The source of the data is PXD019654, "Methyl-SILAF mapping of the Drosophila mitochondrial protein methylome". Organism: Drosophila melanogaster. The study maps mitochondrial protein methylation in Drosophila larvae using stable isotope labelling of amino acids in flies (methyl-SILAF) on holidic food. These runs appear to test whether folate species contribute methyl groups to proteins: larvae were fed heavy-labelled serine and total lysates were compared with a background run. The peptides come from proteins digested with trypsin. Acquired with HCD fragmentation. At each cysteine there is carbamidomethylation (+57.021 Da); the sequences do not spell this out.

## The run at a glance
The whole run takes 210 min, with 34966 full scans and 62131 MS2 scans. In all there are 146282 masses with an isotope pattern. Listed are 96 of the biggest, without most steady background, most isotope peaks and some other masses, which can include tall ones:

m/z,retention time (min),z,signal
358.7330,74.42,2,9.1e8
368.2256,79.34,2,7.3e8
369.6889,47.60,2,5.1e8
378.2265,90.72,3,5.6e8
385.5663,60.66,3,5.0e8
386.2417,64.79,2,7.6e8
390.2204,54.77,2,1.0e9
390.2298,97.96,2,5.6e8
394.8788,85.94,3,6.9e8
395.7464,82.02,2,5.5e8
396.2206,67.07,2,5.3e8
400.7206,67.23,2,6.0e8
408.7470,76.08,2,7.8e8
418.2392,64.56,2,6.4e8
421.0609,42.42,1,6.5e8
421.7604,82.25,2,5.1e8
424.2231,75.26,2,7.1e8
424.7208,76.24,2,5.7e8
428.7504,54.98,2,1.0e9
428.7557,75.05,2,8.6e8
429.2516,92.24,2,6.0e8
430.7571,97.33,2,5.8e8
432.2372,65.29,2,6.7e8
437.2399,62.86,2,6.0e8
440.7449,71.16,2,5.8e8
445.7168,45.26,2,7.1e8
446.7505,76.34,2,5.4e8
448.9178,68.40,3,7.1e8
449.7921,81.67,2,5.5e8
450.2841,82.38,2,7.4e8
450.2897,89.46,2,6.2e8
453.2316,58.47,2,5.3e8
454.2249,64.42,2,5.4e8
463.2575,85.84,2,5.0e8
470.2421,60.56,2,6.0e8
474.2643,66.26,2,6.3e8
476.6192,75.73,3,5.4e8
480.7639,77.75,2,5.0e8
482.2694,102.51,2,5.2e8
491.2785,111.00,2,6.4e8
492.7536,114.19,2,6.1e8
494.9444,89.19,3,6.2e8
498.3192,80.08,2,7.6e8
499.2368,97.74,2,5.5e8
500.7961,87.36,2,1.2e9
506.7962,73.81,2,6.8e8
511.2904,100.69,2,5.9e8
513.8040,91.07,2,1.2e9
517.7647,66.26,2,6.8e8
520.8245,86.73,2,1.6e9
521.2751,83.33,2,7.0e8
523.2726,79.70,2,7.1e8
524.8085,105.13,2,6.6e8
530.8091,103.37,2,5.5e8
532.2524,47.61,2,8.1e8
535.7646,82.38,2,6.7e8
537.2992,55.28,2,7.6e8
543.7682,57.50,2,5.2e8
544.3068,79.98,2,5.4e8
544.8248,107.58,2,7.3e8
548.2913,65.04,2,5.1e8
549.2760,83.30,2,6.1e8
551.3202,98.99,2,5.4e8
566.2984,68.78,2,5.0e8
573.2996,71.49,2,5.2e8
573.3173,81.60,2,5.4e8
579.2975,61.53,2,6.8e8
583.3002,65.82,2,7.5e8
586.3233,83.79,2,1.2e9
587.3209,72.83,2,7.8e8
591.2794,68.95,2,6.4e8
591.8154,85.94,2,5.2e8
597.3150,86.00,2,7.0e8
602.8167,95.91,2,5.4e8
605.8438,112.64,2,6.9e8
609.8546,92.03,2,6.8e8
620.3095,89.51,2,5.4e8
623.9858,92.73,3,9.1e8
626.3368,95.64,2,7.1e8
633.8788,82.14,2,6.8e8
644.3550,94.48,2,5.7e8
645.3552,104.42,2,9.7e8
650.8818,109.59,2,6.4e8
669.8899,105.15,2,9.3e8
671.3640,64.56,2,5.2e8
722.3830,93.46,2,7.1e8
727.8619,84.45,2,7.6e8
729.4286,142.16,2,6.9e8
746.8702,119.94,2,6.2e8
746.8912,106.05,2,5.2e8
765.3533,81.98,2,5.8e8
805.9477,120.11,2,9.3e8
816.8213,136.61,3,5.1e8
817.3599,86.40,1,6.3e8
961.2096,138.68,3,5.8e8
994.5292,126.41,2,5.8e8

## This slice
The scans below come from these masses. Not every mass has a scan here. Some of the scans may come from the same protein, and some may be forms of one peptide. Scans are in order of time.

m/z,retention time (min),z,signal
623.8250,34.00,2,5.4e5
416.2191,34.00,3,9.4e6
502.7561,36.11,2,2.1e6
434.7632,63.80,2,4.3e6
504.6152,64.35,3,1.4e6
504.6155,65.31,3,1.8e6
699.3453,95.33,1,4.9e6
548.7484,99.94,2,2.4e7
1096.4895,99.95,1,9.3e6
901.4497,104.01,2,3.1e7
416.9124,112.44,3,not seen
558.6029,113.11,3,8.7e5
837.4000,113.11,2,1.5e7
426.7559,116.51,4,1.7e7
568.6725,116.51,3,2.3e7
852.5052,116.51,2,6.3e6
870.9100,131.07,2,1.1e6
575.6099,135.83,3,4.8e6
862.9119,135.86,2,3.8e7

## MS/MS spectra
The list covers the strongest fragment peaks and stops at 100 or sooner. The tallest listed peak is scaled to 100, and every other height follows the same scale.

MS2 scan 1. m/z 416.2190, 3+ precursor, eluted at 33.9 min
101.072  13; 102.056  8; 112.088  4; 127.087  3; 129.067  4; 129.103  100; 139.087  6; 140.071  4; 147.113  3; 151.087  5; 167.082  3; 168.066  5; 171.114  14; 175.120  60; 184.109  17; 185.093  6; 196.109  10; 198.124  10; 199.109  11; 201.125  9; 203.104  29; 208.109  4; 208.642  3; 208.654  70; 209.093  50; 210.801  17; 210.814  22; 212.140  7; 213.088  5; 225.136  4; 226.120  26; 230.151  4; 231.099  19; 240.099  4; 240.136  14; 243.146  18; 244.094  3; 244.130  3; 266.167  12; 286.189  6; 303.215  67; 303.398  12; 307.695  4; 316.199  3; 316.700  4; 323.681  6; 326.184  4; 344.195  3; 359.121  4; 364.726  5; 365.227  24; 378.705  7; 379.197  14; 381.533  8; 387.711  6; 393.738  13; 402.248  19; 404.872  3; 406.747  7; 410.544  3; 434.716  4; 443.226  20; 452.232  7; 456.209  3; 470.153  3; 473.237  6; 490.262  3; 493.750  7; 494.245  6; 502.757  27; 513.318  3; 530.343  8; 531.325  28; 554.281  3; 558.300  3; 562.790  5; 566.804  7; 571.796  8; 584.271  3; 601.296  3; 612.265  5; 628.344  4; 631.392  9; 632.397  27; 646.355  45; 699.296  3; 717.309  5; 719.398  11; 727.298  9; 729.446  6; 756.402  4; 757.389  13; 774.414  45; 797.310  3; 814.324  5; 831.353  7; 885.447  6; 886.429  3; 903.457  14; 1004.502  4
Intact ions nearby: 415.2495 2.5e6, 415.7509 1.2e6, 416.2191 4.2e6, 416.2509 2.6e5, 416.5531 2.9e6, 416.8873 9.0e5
Peak identities:
m/z 175.120: y1
m/z 303.215: y2
m/z 208.654: y3(2+)
m/z 531.325: y4
m/z 266.167: y4(2+)
m/z 646.355: y5
m/z 323.681: y5(2+)
m/z 774.414: y6
m/z 387.711: y6(2+)
m/z 903.457: y7
m/z 452.232: y7(2+)
m/z 1004.502: y8
m/z 502.757: y8(2+)
m/z 566.804: y9(2+)
m/z 243.146: b2
m/z 344.195: b3
m/z 473.237: b4
m/z 601.296: b5
m/z 831.353: b7
m/z 286.189: y2-NH3
m/z 513.318: y4-H2O
m/z 628.344: y5-H2O
m/z 756.402: y6-H2O
m/z 757.389: y6-NH3
m/z 378.705: y6-H2O(2+)
m/z 379.197: y6-NH3(2+)
m/z 885.447: y7-H2O
m/z 886.429: y7-NH3
m/z 443.226: y7-H2O(2+)
m/z 493.750: y8-H2O(2+)
m/z 494.245: y8-NH3(2+)
m/z 225.136: b2-H2O
m/z 226.120: b2-NH3
m/z 326.184: b3-H2O
m/z 456.209: b4-NH3
m/z 584.271: b5-NH3
m/z 699.296: b6-NH3
m/z 814.324: b7-NH3
m/z 316.199: a3
m/z 410.544: prec-NH3(3+)
m/z 203.104: int(TE-CO)
m/z 212.140: int(KT-H2O)
m/z 213.088: int(TE-H2O)
m/z 230.151: int(KT)
m/z 231.099: int(TE)
m/z 244.094: int(QD)
m/z 359.121: int(QDD)
m/z 101.072: Q immonium
m/z 102.056: E immonium
m/z 112.088: R-NH3 immonium
Candidates:
* NKTEQDDIKR [confident]

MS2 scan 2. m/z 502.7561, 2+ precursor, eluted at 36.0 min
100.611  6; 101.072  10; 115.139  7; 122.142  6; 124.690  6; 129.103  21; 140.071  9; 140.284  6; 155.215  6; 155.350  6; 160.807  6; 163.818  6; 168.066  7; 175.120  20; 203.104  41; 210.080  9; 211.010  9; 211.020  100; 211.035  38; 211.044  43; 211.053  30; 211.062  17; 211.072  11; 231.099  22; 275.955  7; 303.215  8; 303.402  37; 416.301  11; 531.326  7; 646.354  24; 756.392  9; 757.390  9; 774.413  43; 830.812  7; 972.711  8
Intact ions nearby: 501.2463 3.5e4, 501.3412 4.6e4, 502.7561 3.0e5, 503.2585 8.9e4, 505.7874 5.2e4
Compared with scan 1, this peptide measures about 242.14 Da lighter. Shared peaks include that scan's y1, y2, y4, y5 and y6. Shifted by that mass: scan 1's b4 to 231.099 (b2 here).
Peak identities:
m/z 175.120: y1
m/z 303.215: y2
m/z 416.301: y3
m/z 531.326: y4
m/z 646.354: y5
m/z 774.413: y6
m/z 231.099: b2
m/z 757.390: y6-NH3
m/z 203.104: a2
m/z 101.072: Q immonium
Candidates:
* TEQDDIKR [confident]

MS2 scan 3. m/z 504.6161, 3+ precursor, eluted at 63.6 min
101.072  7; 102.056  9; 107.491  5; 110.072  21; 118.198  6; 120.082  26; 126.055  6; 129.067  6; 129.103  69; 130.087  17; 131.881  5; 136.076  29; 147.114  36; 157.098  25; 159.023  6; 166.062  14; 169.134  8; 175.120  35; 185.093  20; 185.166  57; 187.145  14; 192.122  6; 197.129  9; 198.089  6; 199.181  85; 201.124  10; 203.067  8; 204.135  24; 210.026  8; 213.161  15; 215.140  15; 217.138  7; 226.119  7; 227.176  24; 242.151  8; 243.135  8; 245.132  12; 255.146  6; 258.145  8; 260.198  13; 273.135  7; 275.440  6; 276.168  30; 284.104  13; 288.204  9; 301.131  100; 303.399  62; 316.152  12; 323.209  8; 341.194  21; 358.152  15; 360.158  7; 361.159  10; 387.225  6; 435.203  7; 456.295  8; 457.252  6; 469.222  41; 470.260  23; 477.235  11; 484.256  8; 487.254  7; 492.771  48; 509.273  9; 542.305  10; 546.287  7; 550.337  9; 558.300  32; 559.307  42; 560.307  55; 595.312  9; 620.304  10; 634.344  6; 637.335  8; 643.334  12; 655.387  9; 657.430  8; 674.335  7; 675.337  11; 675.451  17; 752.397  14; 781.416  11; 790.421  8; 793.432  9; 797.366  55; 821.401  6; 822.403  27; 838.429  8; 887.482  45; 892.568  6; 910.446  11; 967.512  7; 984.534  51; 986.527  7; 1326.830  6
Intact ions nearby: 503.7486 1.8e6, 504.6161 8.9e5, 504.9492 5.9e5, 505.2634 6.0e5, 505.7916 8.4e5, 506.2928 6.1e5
Peak identities:
m/z 147.114: y1
m/z 435.203: y3
m/z 790.421: y6
m/z 887.482: y7
m/z 984.534: y8
m/z 492.771: y8(2+)
m/z 542.305: y9(2+)
m/z 643.334: y11(2+)
m/z 227.176: b2
m/z 129.103: y1-H2O
m/z 130.087: y1-NH3
m/z 258.145: y2-NH3
m/z 967.512: y8-NH3
m/z 484.256: y8-NH3(2+)
m/z 199.181: a2
m/z 316.152: int(LSD)
m/z 323.209: int(PPK)
m/z 550.337: int(PPKQV)
m/z 101.072: Q immonium
Candidates:
* LLSDVPPKQVCQK [confident]

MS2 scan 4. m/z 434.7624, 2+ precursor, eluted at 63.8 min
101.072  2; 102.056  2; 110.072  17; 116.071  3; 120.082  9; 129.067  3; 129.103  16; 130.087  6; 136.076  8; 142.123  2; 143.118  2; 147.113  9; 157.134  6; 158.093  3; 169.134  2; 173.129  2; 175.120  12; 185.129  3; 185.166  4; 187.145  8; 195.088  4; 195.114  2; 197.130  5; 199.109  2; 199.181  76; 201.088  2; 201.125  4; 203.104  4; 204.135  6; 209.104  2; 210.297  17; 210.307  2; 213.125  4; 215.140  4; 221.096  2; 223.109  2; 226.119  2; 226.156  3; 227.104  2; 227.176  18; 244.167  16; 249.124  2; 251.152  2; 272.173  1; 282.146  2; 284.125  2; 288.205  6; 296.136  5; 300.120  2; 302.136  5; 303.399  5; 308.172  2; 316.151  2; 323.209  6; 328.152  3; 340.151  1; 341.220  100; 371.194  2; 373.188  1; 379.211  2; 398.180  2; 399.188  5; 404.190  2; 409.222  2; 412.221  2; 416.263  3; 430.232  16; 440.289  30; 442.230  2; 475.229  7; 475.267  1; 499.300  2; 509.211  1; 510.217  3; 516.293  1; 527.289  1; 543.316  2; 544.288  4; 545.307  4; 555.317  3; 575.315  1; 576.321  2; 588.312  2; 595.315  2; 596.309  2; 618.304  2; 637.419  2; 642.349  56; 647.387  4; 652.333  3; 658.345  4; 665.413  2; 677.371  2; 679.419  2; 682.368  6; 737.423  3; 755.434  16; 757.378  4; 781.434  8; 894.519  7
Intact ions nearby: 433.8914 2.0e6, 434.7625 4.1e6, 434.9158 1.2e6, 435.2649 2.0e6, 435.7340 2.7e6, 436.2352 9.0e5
Relative to scan 3, this peptide measures about 643.32 Da lighter. The peaks in common include scan 3's b2 and y1. Shifted by that mass: scan 3's y7 to 244.167 (y2 here), y8 to 341.220 (y3 here).
Peak identities:
m/z 147.113: y1
m/z 244.167: y2
m/z 341.220: y3
m/z 440.289: y4
m/z 555.317: y5
m/z 642.349: y6
m/z 755.434: y7
m/z 227.176: b2
m/z 129.103: y1-H2O
m/z 130.087: y1-NH3
m/z 226.156: y2-H2O
m/z 323.209: y3-H2O
m/z 737.423: y7-H2O
m/z 199.181: a2
m/z 169.134: int(VP-CO)
m/z 173.129: int(LS-CO)
m/z 195.114: int(PP)
m/z 197.130: int(VP)
m/z 201.125: int(LS)
m/z 284.125: int(SDV-H2O)
m/z 302.136: int(SDV)
m/z 316.151: int(LSD)
m/z 399.188: int(SDVP)
Candidates:
* LLSDVPPK [confident]
Likely also present: ITGHLVHELQR, charge 3, m/z 434.92; its peaks: y1 175.120, b2 215.140, b4 409.222, y3 416.263, y4 545.307, y5 682.368, y6 781.434, y7 894.519

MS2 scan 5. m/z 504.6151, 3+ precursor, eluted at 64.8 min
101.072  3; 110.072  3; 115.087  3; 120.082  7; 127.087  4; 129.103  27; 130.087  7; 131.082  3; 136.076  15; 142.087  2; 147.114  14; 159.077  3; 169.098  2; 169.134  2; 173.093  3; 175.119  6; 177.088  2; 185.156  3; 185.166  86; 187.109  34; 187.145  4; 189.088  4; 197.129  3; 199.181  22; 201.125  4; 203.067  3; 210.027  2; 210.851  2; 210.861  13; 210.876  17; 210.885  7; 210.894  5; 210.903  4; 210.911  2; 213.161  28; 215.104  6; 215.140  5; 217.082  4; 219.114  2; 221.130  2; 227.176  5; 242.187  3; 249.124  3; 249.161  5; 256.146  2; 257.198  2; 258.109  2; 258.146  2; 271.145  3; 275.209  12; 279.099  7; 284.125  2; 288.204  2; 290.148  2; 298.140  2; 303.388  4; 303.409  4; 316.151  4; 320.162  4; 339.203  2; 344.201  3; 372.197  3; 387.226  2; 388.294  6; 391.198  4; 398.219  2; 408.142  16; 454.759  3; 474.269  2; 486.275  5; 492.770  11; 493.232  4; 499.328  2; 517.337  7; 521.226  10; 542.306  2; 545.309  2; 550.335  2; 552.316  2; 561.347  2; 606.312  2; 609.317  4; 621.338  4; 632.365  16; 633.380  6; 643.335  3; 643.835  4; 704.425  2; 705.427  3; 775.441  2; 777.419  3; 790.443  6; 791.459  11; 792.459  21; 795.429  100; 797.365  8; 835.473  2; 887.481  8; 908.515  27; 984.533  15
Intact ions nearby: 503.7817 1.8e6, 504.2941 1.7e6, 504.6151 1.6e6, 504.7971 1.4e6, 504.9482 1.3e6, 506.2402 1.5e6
Same precursor as scan 3. Shared peaks include scan 3's b2, y1, y7, y8, y8(2+), y9(2+) and y11(2+).
Peak identities:
m/z 147.114: y1
m/z 887.481: y7
m/z 984.533: y8
m/z 492.770: y8(2+)
m/z 542.306: y9(2+)
m/z 643.335: y11(2+)
m/z 227.176: b2
m/z 129.103: y1-H2O
m/z 130.087: y1-NH3
m/z 258.146: y2-NH3
m/z 199.181: a2
m/z 101.072: Q immonium
m/z 643.835: y11(2+) 13C
Candidates:
* LLSDVPPKQVCQK [fairly confident]

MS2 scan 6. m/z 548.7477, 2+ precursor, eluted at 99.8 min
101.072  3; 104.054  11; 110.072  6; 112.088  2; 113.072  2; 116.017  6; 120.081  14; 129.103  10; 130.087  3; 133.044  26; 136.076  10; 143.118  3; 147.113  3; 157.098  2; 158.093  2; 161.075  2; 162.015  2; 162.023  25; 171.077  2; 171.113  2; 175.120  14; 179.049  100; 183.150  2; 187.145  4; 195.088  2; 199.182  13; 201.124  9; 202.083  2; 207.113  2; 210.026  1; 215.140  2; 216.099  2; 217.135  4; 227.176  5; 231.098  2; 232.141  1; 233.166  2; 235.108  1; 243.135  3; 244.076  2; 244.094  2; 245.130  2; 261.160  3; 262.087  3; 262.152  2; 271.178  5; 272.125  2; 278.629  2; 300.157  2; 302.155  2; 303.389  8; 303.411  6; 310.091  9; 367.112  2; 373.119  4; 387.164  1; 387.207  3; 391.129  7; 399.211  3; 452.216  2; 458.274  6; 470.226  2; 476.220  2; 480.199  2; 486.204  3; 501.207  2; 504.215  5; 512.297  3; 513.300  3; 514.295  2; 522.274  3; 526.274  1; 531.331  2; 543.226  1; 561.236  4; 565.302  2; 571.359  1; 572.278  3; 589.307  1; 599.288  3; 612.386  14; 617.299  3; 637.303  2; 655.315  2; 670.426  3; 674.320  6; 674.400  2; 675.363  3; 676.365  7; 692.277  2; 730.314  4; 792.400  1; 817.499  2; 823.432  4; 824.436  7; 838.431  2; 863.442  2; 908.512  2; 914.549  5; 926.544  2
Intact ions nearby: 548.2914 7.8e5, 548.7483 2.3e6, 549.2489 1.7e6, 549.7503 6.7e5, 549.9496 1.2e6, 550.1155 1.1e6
Peak identities:
m/z 179.049: y1
m/z 310.091: y2
m/z 367.112: y3
m/z 480.199: y4
m/z 227.176: b2
m/z 387.207: b3
m/z 617.299: b5
m/z 692.277: y6-H2O
m/z 599.288: b5-H2O
m/z 199.182: a2
m/z 589.307: a5
m/z 300.157: int(ELG)
m/z 302.155: int(LGM)
m/z 373.119: int(CTE-H2O)
m/z 391.129: int(CTE)
m/z 504.215: int(ICTE)
m/z 104.054: M immonium
m/z 133.044: C(cam) immonium
Candidates:
* LICTELGMC [confident]

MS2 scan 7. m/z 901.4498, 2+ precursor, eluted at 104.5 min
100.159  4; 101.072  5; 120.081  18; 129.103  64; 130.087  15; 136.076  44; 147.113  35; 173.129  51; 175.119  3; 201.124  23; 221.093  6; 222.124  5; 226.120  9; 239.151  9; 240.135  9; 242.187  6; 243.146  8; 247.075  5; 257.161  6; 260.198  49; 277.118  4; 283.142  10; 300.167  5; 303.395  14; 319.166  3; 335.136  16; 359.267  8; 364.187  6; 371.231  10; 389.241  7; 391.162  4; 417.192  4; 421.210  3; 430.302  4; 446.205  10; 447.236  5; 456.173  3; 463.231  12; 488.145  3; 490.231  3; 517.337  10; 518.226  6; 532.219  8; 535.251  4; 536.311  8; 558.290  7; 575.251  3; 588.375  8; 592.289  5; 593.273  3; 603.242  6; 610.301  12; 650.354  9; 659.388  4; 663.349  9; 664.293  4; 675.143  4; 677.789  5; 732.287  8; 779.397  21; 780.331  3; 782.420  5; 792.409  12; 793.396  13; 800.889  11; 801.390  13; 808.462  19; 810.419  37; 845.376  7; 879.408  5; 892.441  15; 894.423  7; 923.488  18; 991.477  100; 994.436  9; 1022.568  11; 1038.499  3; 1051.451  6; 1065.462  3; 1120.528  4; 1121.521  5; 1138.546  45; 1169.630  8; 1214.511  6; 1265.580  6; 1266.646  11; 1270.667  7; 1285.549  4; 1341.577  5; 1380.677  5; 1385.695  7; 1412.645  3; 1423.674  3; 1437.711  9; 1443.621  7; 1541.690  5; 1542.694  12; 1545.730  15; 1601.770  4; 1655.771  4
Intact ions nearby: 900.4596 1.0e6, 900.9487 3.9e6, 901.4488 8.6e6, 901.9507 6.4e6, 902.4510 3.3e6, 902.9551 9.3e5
Peak identities:
m/z 147.113: y1
m/z 260.198: y2
m/z 359.267: y3
m/z 430.302: y4
m/z 517.337: y5
m/z 588.375: y6
m/z 808.462: y8
m/z 923.488: y9
m/z 1022.568: y10
m/z 1169.630: y11
m/z 1270.667: y12
m/z 1385.695: y13
m/z 1545.730: y14
m/z 257.161: b2
m/z 417.192: b3
m/z 532.219: b4
m/z 780.331: b6
m/z 879.408: b7
m/z 994.436: b8
m/z 1051.451: b9
m/z 1214.511: b10
m/z 1285.549: b11
m/z 1443.621: b13
m/z 1542.694: b14
m/z 1655.771: b15
m/z 129.103: y1-H2O
m/z 130.087: y1-NH3
m/z 242.187: y2-H2O
m/z 239.151: b2-H2O
m/z 240.135: b2-NH3
m/z 677.789: b12-H2O(2+)
m/z 892.441: prec-H2O(2+)
m/z 371.231: int(SAVL)
m/z 101.072: Q immonium
m/z 120.081: F immonium
m/z 136.076: Y immonium
Candidates:
* KQCDTFVDGYASAVLK [confident]
Likely also present: SIYGNKFPDENFELK, charge 2, m/z 900.94; its peaks: b2 201.124, b3 364.187, y3 389.241, b4 421.210, b5 535.251, y4 536.311, y5 650.354, b6 663.349, y6 779.397, b7 810.419, y7 894.423, y8 991.477, y9 1138.546, b11 1265.580, y10 1266.646, y11 1380.677, b12 1412.645, y12 1437.711, b13 1541.690

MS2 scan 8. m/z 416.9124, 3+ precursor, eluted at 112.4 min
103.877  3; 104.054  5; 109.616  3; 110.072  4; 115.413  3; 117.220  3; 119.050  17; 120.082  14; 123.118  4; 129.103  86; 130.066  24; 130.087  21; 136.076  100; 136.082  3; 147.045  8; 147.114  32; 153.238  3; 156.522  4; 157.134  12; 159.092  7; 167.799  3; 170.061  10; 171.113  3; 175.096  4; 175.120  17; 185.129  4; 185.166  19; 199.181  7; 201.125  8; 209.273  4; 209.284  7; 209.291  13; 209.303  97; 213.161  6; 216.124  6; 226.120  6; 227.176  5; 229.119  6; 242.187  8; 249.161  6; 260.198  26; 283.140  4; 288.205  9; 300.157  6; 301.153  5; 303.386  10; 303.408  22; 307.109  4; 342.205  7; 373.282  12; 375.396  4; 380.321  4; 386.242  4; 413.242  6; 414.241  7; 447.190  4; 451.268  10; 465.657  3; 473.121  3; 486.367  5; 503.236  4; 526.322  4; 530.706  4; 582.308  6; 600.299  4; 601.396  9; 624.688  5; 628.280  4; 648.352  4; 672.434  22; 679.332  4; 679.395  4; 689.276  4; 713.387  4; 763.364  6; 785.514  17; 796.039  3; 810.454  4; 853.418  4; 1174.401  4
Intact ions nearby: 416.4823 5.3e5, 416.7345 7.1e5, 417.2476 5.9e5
Peak identities:
m/z 147.114: y1
m/z 260.198: y2
m/z 373.282: y3
m/z 486.367: y4
m/z 601.396: y5
m/z 672.434: y6
m/z 785.514: y7
m/z 763.364: b7
m/z 129.103: y1-H2O
m/z 130.087: y1-NH3
m/z 242.187: y2-H2O
m/z 447.190: b4-NH3
m/z 300.157: int(IAD)
m/z 301.153: int(GDK)
m/z 342.205: int(DLL)
m/z 413.242: int(IADL)
m/z 136.076: Y immonium
Candidates:
* YGDKIADLLLK [confident]

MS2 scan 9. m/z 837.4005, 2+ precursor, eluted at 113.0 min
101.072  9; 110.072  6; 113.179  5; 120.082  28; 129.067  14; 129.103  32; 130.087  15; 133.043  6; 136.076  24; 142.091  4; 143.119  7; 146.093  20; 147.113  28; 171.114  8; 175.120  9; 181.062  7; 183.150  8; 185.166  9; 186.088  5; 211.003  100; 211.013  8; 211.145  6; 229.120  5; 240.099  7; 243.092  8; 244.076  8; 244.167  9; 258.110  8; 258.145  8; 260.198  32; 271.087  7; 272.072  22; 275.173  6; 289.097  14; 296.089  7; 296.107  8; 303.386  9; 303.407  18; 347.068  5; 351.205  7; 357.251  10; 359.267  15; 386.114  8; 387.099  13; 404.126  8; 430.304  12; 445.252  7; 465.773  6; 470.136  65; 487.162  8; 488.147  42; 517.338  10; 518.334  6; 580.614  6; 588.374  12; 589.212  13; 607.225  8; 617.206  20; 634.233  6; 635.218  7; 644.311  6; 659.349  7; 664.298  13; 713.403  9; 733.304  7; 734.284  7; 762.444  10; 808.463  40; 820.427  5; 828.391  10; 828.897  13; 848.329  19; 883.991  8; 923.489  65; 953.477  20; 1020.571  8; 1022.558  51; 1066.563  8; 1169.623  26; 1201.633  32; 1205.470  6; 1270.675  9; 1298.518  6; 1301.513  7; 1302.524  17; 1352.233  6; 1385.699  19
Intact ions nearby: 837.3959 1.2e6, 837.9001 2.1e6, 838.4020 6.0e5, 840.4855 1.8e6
Against scan 7, this peptide measures about 128.10 Da lighter. Shared peaks include scan 7's y5, y6, y8, y9, y10, y11, y12 and y13. Moved by the same mass: scan 7's b3 to 289.097 (b2 here), b4 to 404.126 (b3 here).
Peak identities:
m/z 147.113: y1
m/z 260.198: y2
m/z 359.267: y3
m/z 430.304: y4
m/z 517.338: y5
m/z 588.374: y6
m/z 808.463: y8
m/z 923.489: y9
m/z 1022.558: y10
m/z 1169.623: y11
m/z 1270.675: y12
m/z 1385.699: y13
m/z 289.097: b2
m/z 404.126: b3
m/z 129.103: y1-H2O
m/z 130.087: y1-NH3
m/z 271.087: b2-H2O
m/z 272.072: b2-NH3
m/z 386.114: b3-H2O
m/z 387.099: b3-NH3
m/z 487.162: b4-H2O
m/z 488.147: b4-NH3
m/z 634.233: b5-H2O
m/z 635.218: b5-NH3
m/z 733.304: b6-H2O
m/z 734.284: b6-NH3
m/z 848.329: b7-H2O
m/z 101.072: a1
m/z 828.391: prec-H2O(2+)
m/z 143.119: int(AV-CO)
m/z 171.114: int(AV)
m/z 258.145: int(SAV)
m/z 120.082: F immonium
m/z 133.043: C(cam) immonium
m/z 136.076: Y immonium
m/z 828.897: prec-H2O(2+) 13C
Candidates:
* QCDTFVDGYASAVLK [confident]

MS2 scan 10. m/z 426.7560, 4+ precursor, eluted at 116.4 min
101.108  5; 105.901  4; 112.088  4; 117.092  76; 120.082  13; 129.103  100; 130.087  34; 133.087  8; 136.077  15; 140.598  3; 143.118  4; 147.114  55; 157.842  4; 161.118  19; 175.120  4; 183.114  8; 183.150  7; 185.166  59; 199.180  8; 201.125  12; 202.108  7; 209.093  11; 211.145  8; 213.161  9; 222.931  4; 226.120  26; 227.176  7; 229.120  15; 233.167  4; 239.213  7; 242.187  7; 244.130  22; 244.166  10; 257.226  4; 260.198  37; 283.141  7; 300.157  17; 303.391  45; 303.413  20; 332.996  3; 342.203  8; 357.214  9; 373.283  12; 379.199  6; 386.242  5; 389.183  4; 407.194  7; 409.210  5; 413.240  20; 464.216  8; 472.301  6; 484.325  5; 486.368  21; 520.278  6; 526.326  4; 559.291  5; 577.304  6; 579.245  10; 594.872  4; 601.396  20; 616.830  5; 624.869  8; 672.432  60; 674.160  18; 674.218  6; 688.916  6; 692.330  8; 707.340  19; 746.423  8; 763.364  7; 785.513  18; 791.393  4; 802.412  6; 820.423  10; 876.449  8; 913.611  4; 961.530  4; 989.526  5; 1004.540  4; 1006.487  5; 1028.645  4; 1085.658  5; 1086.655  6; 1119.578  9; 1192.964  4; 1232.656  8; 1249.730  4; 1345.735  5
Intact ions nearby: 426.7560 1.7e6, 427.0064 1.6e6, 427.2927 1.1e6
Against scan 8, this peptide measures about 455.28 Da heavier. Recurring here: that scan's y1, y2, y3, y4, y5, y6 and y7.
Peak identities:
m/z 147.114: y1
m/z 260.198: y2
m/z 373.283: y3
m/z 486.368: y4
m/z 601.396: y5
m/z 672.432: y6
m/z 785.513: y7
m/z 913.611: y8
m/z 1028.645: y9
m/z 1085.658: y10
m/z 624.869: y11(2+)
m/z 688.916: y12(2+)
m/z 746.423: y13(2+)
m/z 213.161: b2
m/z 791.393: b7
m/z 129.103: y1-H2O
m/z 130.087: y1-NH3
m/z 242.187: y2-H2O
m/z 185.166: a2
m/z 300.157: int(IAD)
m/z 342.203: int(DLL)
m/z 357.214: int(IDK)
m/z 407.194: int(DKY)
m/z 413.240: int(IADL)
m/z 464.216: int(DKYG)
m/z 520.278: int(IDKY)
m/z 101.108: K immonium
m/z 136.077: Y immonium
m/z 1086.655: y10 13C
Candidates:
* VIDKYGDKIADLLLK [confident]

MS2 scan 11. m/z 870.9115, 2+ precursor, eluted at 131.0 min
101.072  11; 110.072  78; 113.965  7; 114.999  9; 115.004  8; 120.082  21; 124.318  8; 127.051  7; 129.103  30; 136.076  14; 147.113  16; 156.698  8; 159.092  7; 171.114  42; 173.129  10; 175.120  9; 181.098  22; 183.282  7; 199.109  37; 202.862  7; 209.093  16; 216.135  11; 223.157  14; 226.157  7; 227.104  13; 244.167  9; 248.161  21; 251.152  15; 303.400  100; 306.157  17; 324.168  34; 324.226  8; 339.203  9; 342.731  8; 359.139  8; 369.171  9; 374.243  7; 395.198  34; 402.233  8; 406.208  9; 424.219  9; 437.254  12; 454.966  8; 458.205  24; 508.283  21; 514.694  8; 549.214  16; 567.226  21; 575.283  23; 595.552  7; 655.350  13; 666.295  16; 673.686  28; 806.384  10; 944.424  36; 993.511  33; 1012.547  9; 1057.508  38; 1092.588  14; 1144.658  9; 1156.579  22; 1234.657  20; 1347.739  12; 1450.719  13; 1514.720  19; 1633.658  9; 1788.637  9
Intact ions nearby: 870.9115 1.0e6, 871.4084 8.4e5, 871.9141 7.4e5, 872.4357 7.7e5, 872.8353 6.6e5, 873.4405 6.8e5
Peak identities:
m/z 147.113: y1
m/z 248.161: y2
m/z 395.198: y3
m/z 508.283: y4
m/z 655.350: y5
m/z 944.424: y7
m/z 1057.508: y8
m/z 1156.579: y9
m/z 1514.720: y12
m/z 806.384: y13(2+)
m/z 227.104: b2
m/z 129.103: y1-H2O
m/z 993.511: y8-CH4SO
m/z 1092.588: y9-CH4SO
m/z 1450.719: y12-CH4SO
m/z 209.093: b2-H2O
m/z 567.226: b5-H2O
m/z 666.295: b6-H2O
m/z 199.109: a2
m/z 359.139: int(PTC)
m/z 458.205: int(PTCV)
m/z 120.082: F immonium
Candidates:
* EPPTCVLCEFIM(ox)TK [confident]

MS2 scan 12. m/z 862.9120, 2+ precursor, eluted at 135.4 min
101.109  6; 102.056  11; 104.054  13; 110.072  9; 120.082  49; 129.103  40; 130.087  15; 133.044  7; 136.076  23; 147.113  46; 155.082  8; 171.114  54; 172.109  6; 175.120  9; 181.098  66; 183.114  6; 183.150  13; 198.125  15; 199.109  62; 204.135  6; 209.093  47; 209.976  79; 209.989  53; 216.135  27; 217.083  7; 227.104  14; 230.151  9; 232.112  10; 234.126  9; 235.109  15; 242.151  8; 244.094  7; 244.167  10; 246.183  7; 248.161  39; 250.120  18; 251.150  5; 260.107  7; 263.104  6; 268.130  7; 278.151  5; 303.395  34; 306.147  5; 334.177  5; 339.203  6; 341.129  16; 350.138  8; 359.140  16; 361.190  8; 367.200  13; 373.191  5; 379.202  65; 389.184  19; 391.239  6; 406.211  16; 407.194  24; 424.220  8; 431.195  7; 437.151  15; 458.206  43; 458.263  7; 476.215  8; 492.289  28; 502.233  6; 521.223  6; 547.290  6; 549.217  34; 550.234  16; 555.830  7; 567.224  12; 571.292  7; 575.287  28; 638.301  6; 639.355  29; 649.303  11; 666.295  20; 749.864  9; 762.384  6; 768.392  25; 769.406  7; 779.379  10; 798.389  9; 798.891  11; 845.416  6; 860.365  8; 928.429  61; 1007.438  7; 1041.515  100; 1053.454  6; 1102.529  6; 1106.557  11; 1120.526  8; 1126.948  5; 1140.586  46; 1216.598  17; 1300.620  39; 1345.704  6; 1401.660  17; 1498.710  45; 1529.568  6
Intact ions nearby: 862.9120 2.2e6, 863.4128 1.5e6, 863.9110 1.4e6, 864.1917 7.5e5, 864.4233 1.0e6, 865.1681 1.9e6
Compared with scan 11, the neutral mass is about 16.00 Da lighter. Recurring here: that scan's b2, y1 and y2. Shifted by that mass: that scan's y3 to 379.202, y4 to 492.289, y5 to 639.355, y7 to 928.429, y8 to 1041.515.
Peak identities:
m/z 147.113: y1
m/z 248.161: y2
m/z 379.202: y3
m/z 492.289: y4
m/z 639.355: y5
m/z 768.392: y6
m/z 928.429: y7
m/z 1041.515: y8
m/z 1140.586: y9
m/z 1300.620: y10
m/z 1401.660: y11
m/z 1498.710: y12
m/z 749.864: y12(2+)
m/z 798.389: y13(2+)
m/z 227.104: b2
m/z 129.103: y1-H2O
m/z 130.087: y1-NH3
m/z 230.151: y2-H2O
m/z 361.190: y3-H2O
m/z 209.093: b2-H2O
m/z 306.147: b3-H2O
m/z 407.194: b4-H2O
m/z 567.224: b5-H2O
m/z 666.295: b6-H2O
m/z 779.379: b7-H2O
m/z 102.056: a1
m/z 199.109: a2
m/z 232.112: int(CV-CO)
m/z 260.107: int(CV)
m/z 341.129: int(PTC-H2O)
m/z 359.140: int(PTC)
m/z 373.191: int(CVL)
m/z 437.151: int(CEF)
m/z 458.206: int(PTCV)
m/z 502.233: int(VLCE)
m/z 550.234: int(LCEF)
m/z 571.292: int(PTCVL)
m/z 101.109: K immonium
m/z 104.054: M immonium
m/z 120.082: F immonium
m/z 133.044: C(cam) immonium
m/z 798.891: y13(2+) 13C
Candidates:
* EPPTCVLCEFIMTK [confident]

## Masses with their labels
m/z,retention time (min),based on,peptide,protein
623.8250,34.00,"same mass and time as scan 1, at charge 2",NKTEQDDIKR,Sap-r
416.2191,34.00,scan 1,NKTEQDDIKR,Sap-r
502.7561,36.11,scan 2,TEQDDIKR,Sap-r
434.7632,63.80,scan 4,LLSDVPPK,Sap-r
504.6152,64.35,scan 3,LLSDVPPKQVCQK,Sap-r
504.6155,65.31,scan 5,LLSDVPPKQVCQK,Sap-r
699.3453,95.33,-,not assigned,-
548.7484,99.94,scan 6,LICTELGMC,Sap-r
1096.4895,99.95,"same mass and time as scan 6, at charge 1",LICTELGMC,Sap-r
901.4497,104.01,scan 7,KQCDTFVDGYASAVLK,Sap-r
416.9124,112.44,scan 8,YGDKIADLLLK,Sap-r
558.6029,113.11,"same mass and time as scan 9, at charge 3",QCDTFVDGYASAVLK,Sap-r
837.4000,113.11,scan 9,QCDTFVDGYASAVLK,Sap-r
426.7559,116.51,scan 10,VIDKYGDKIADLLLK,Sap-r
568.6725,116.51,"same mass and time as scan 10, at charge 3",VIDKYGDKIADLLLK,Sap-r
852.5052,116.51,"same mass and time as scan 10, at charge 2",VIDKYGDKIADLLLK,Sap-r
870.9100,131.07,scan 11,EPPTCVLCEFIM(ox)TK,Sap-r
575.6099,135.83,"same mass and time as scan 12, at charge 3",EPPTCVLCEFIMTK,Sap-r
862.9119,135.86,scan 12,EPPTCVLCEFIMTK,Sap-r

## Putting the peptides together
- Scans 1, 2, 3, 4, 5, 6, 7, 8, 9, 10, 11 and 12: 10 peptides of BcDNA.GH08312 (Sap-r, Q9Y125). These scans cover residues 711-725, 731-739, 773-786, 793-802 and 817-845 of its 953 residues.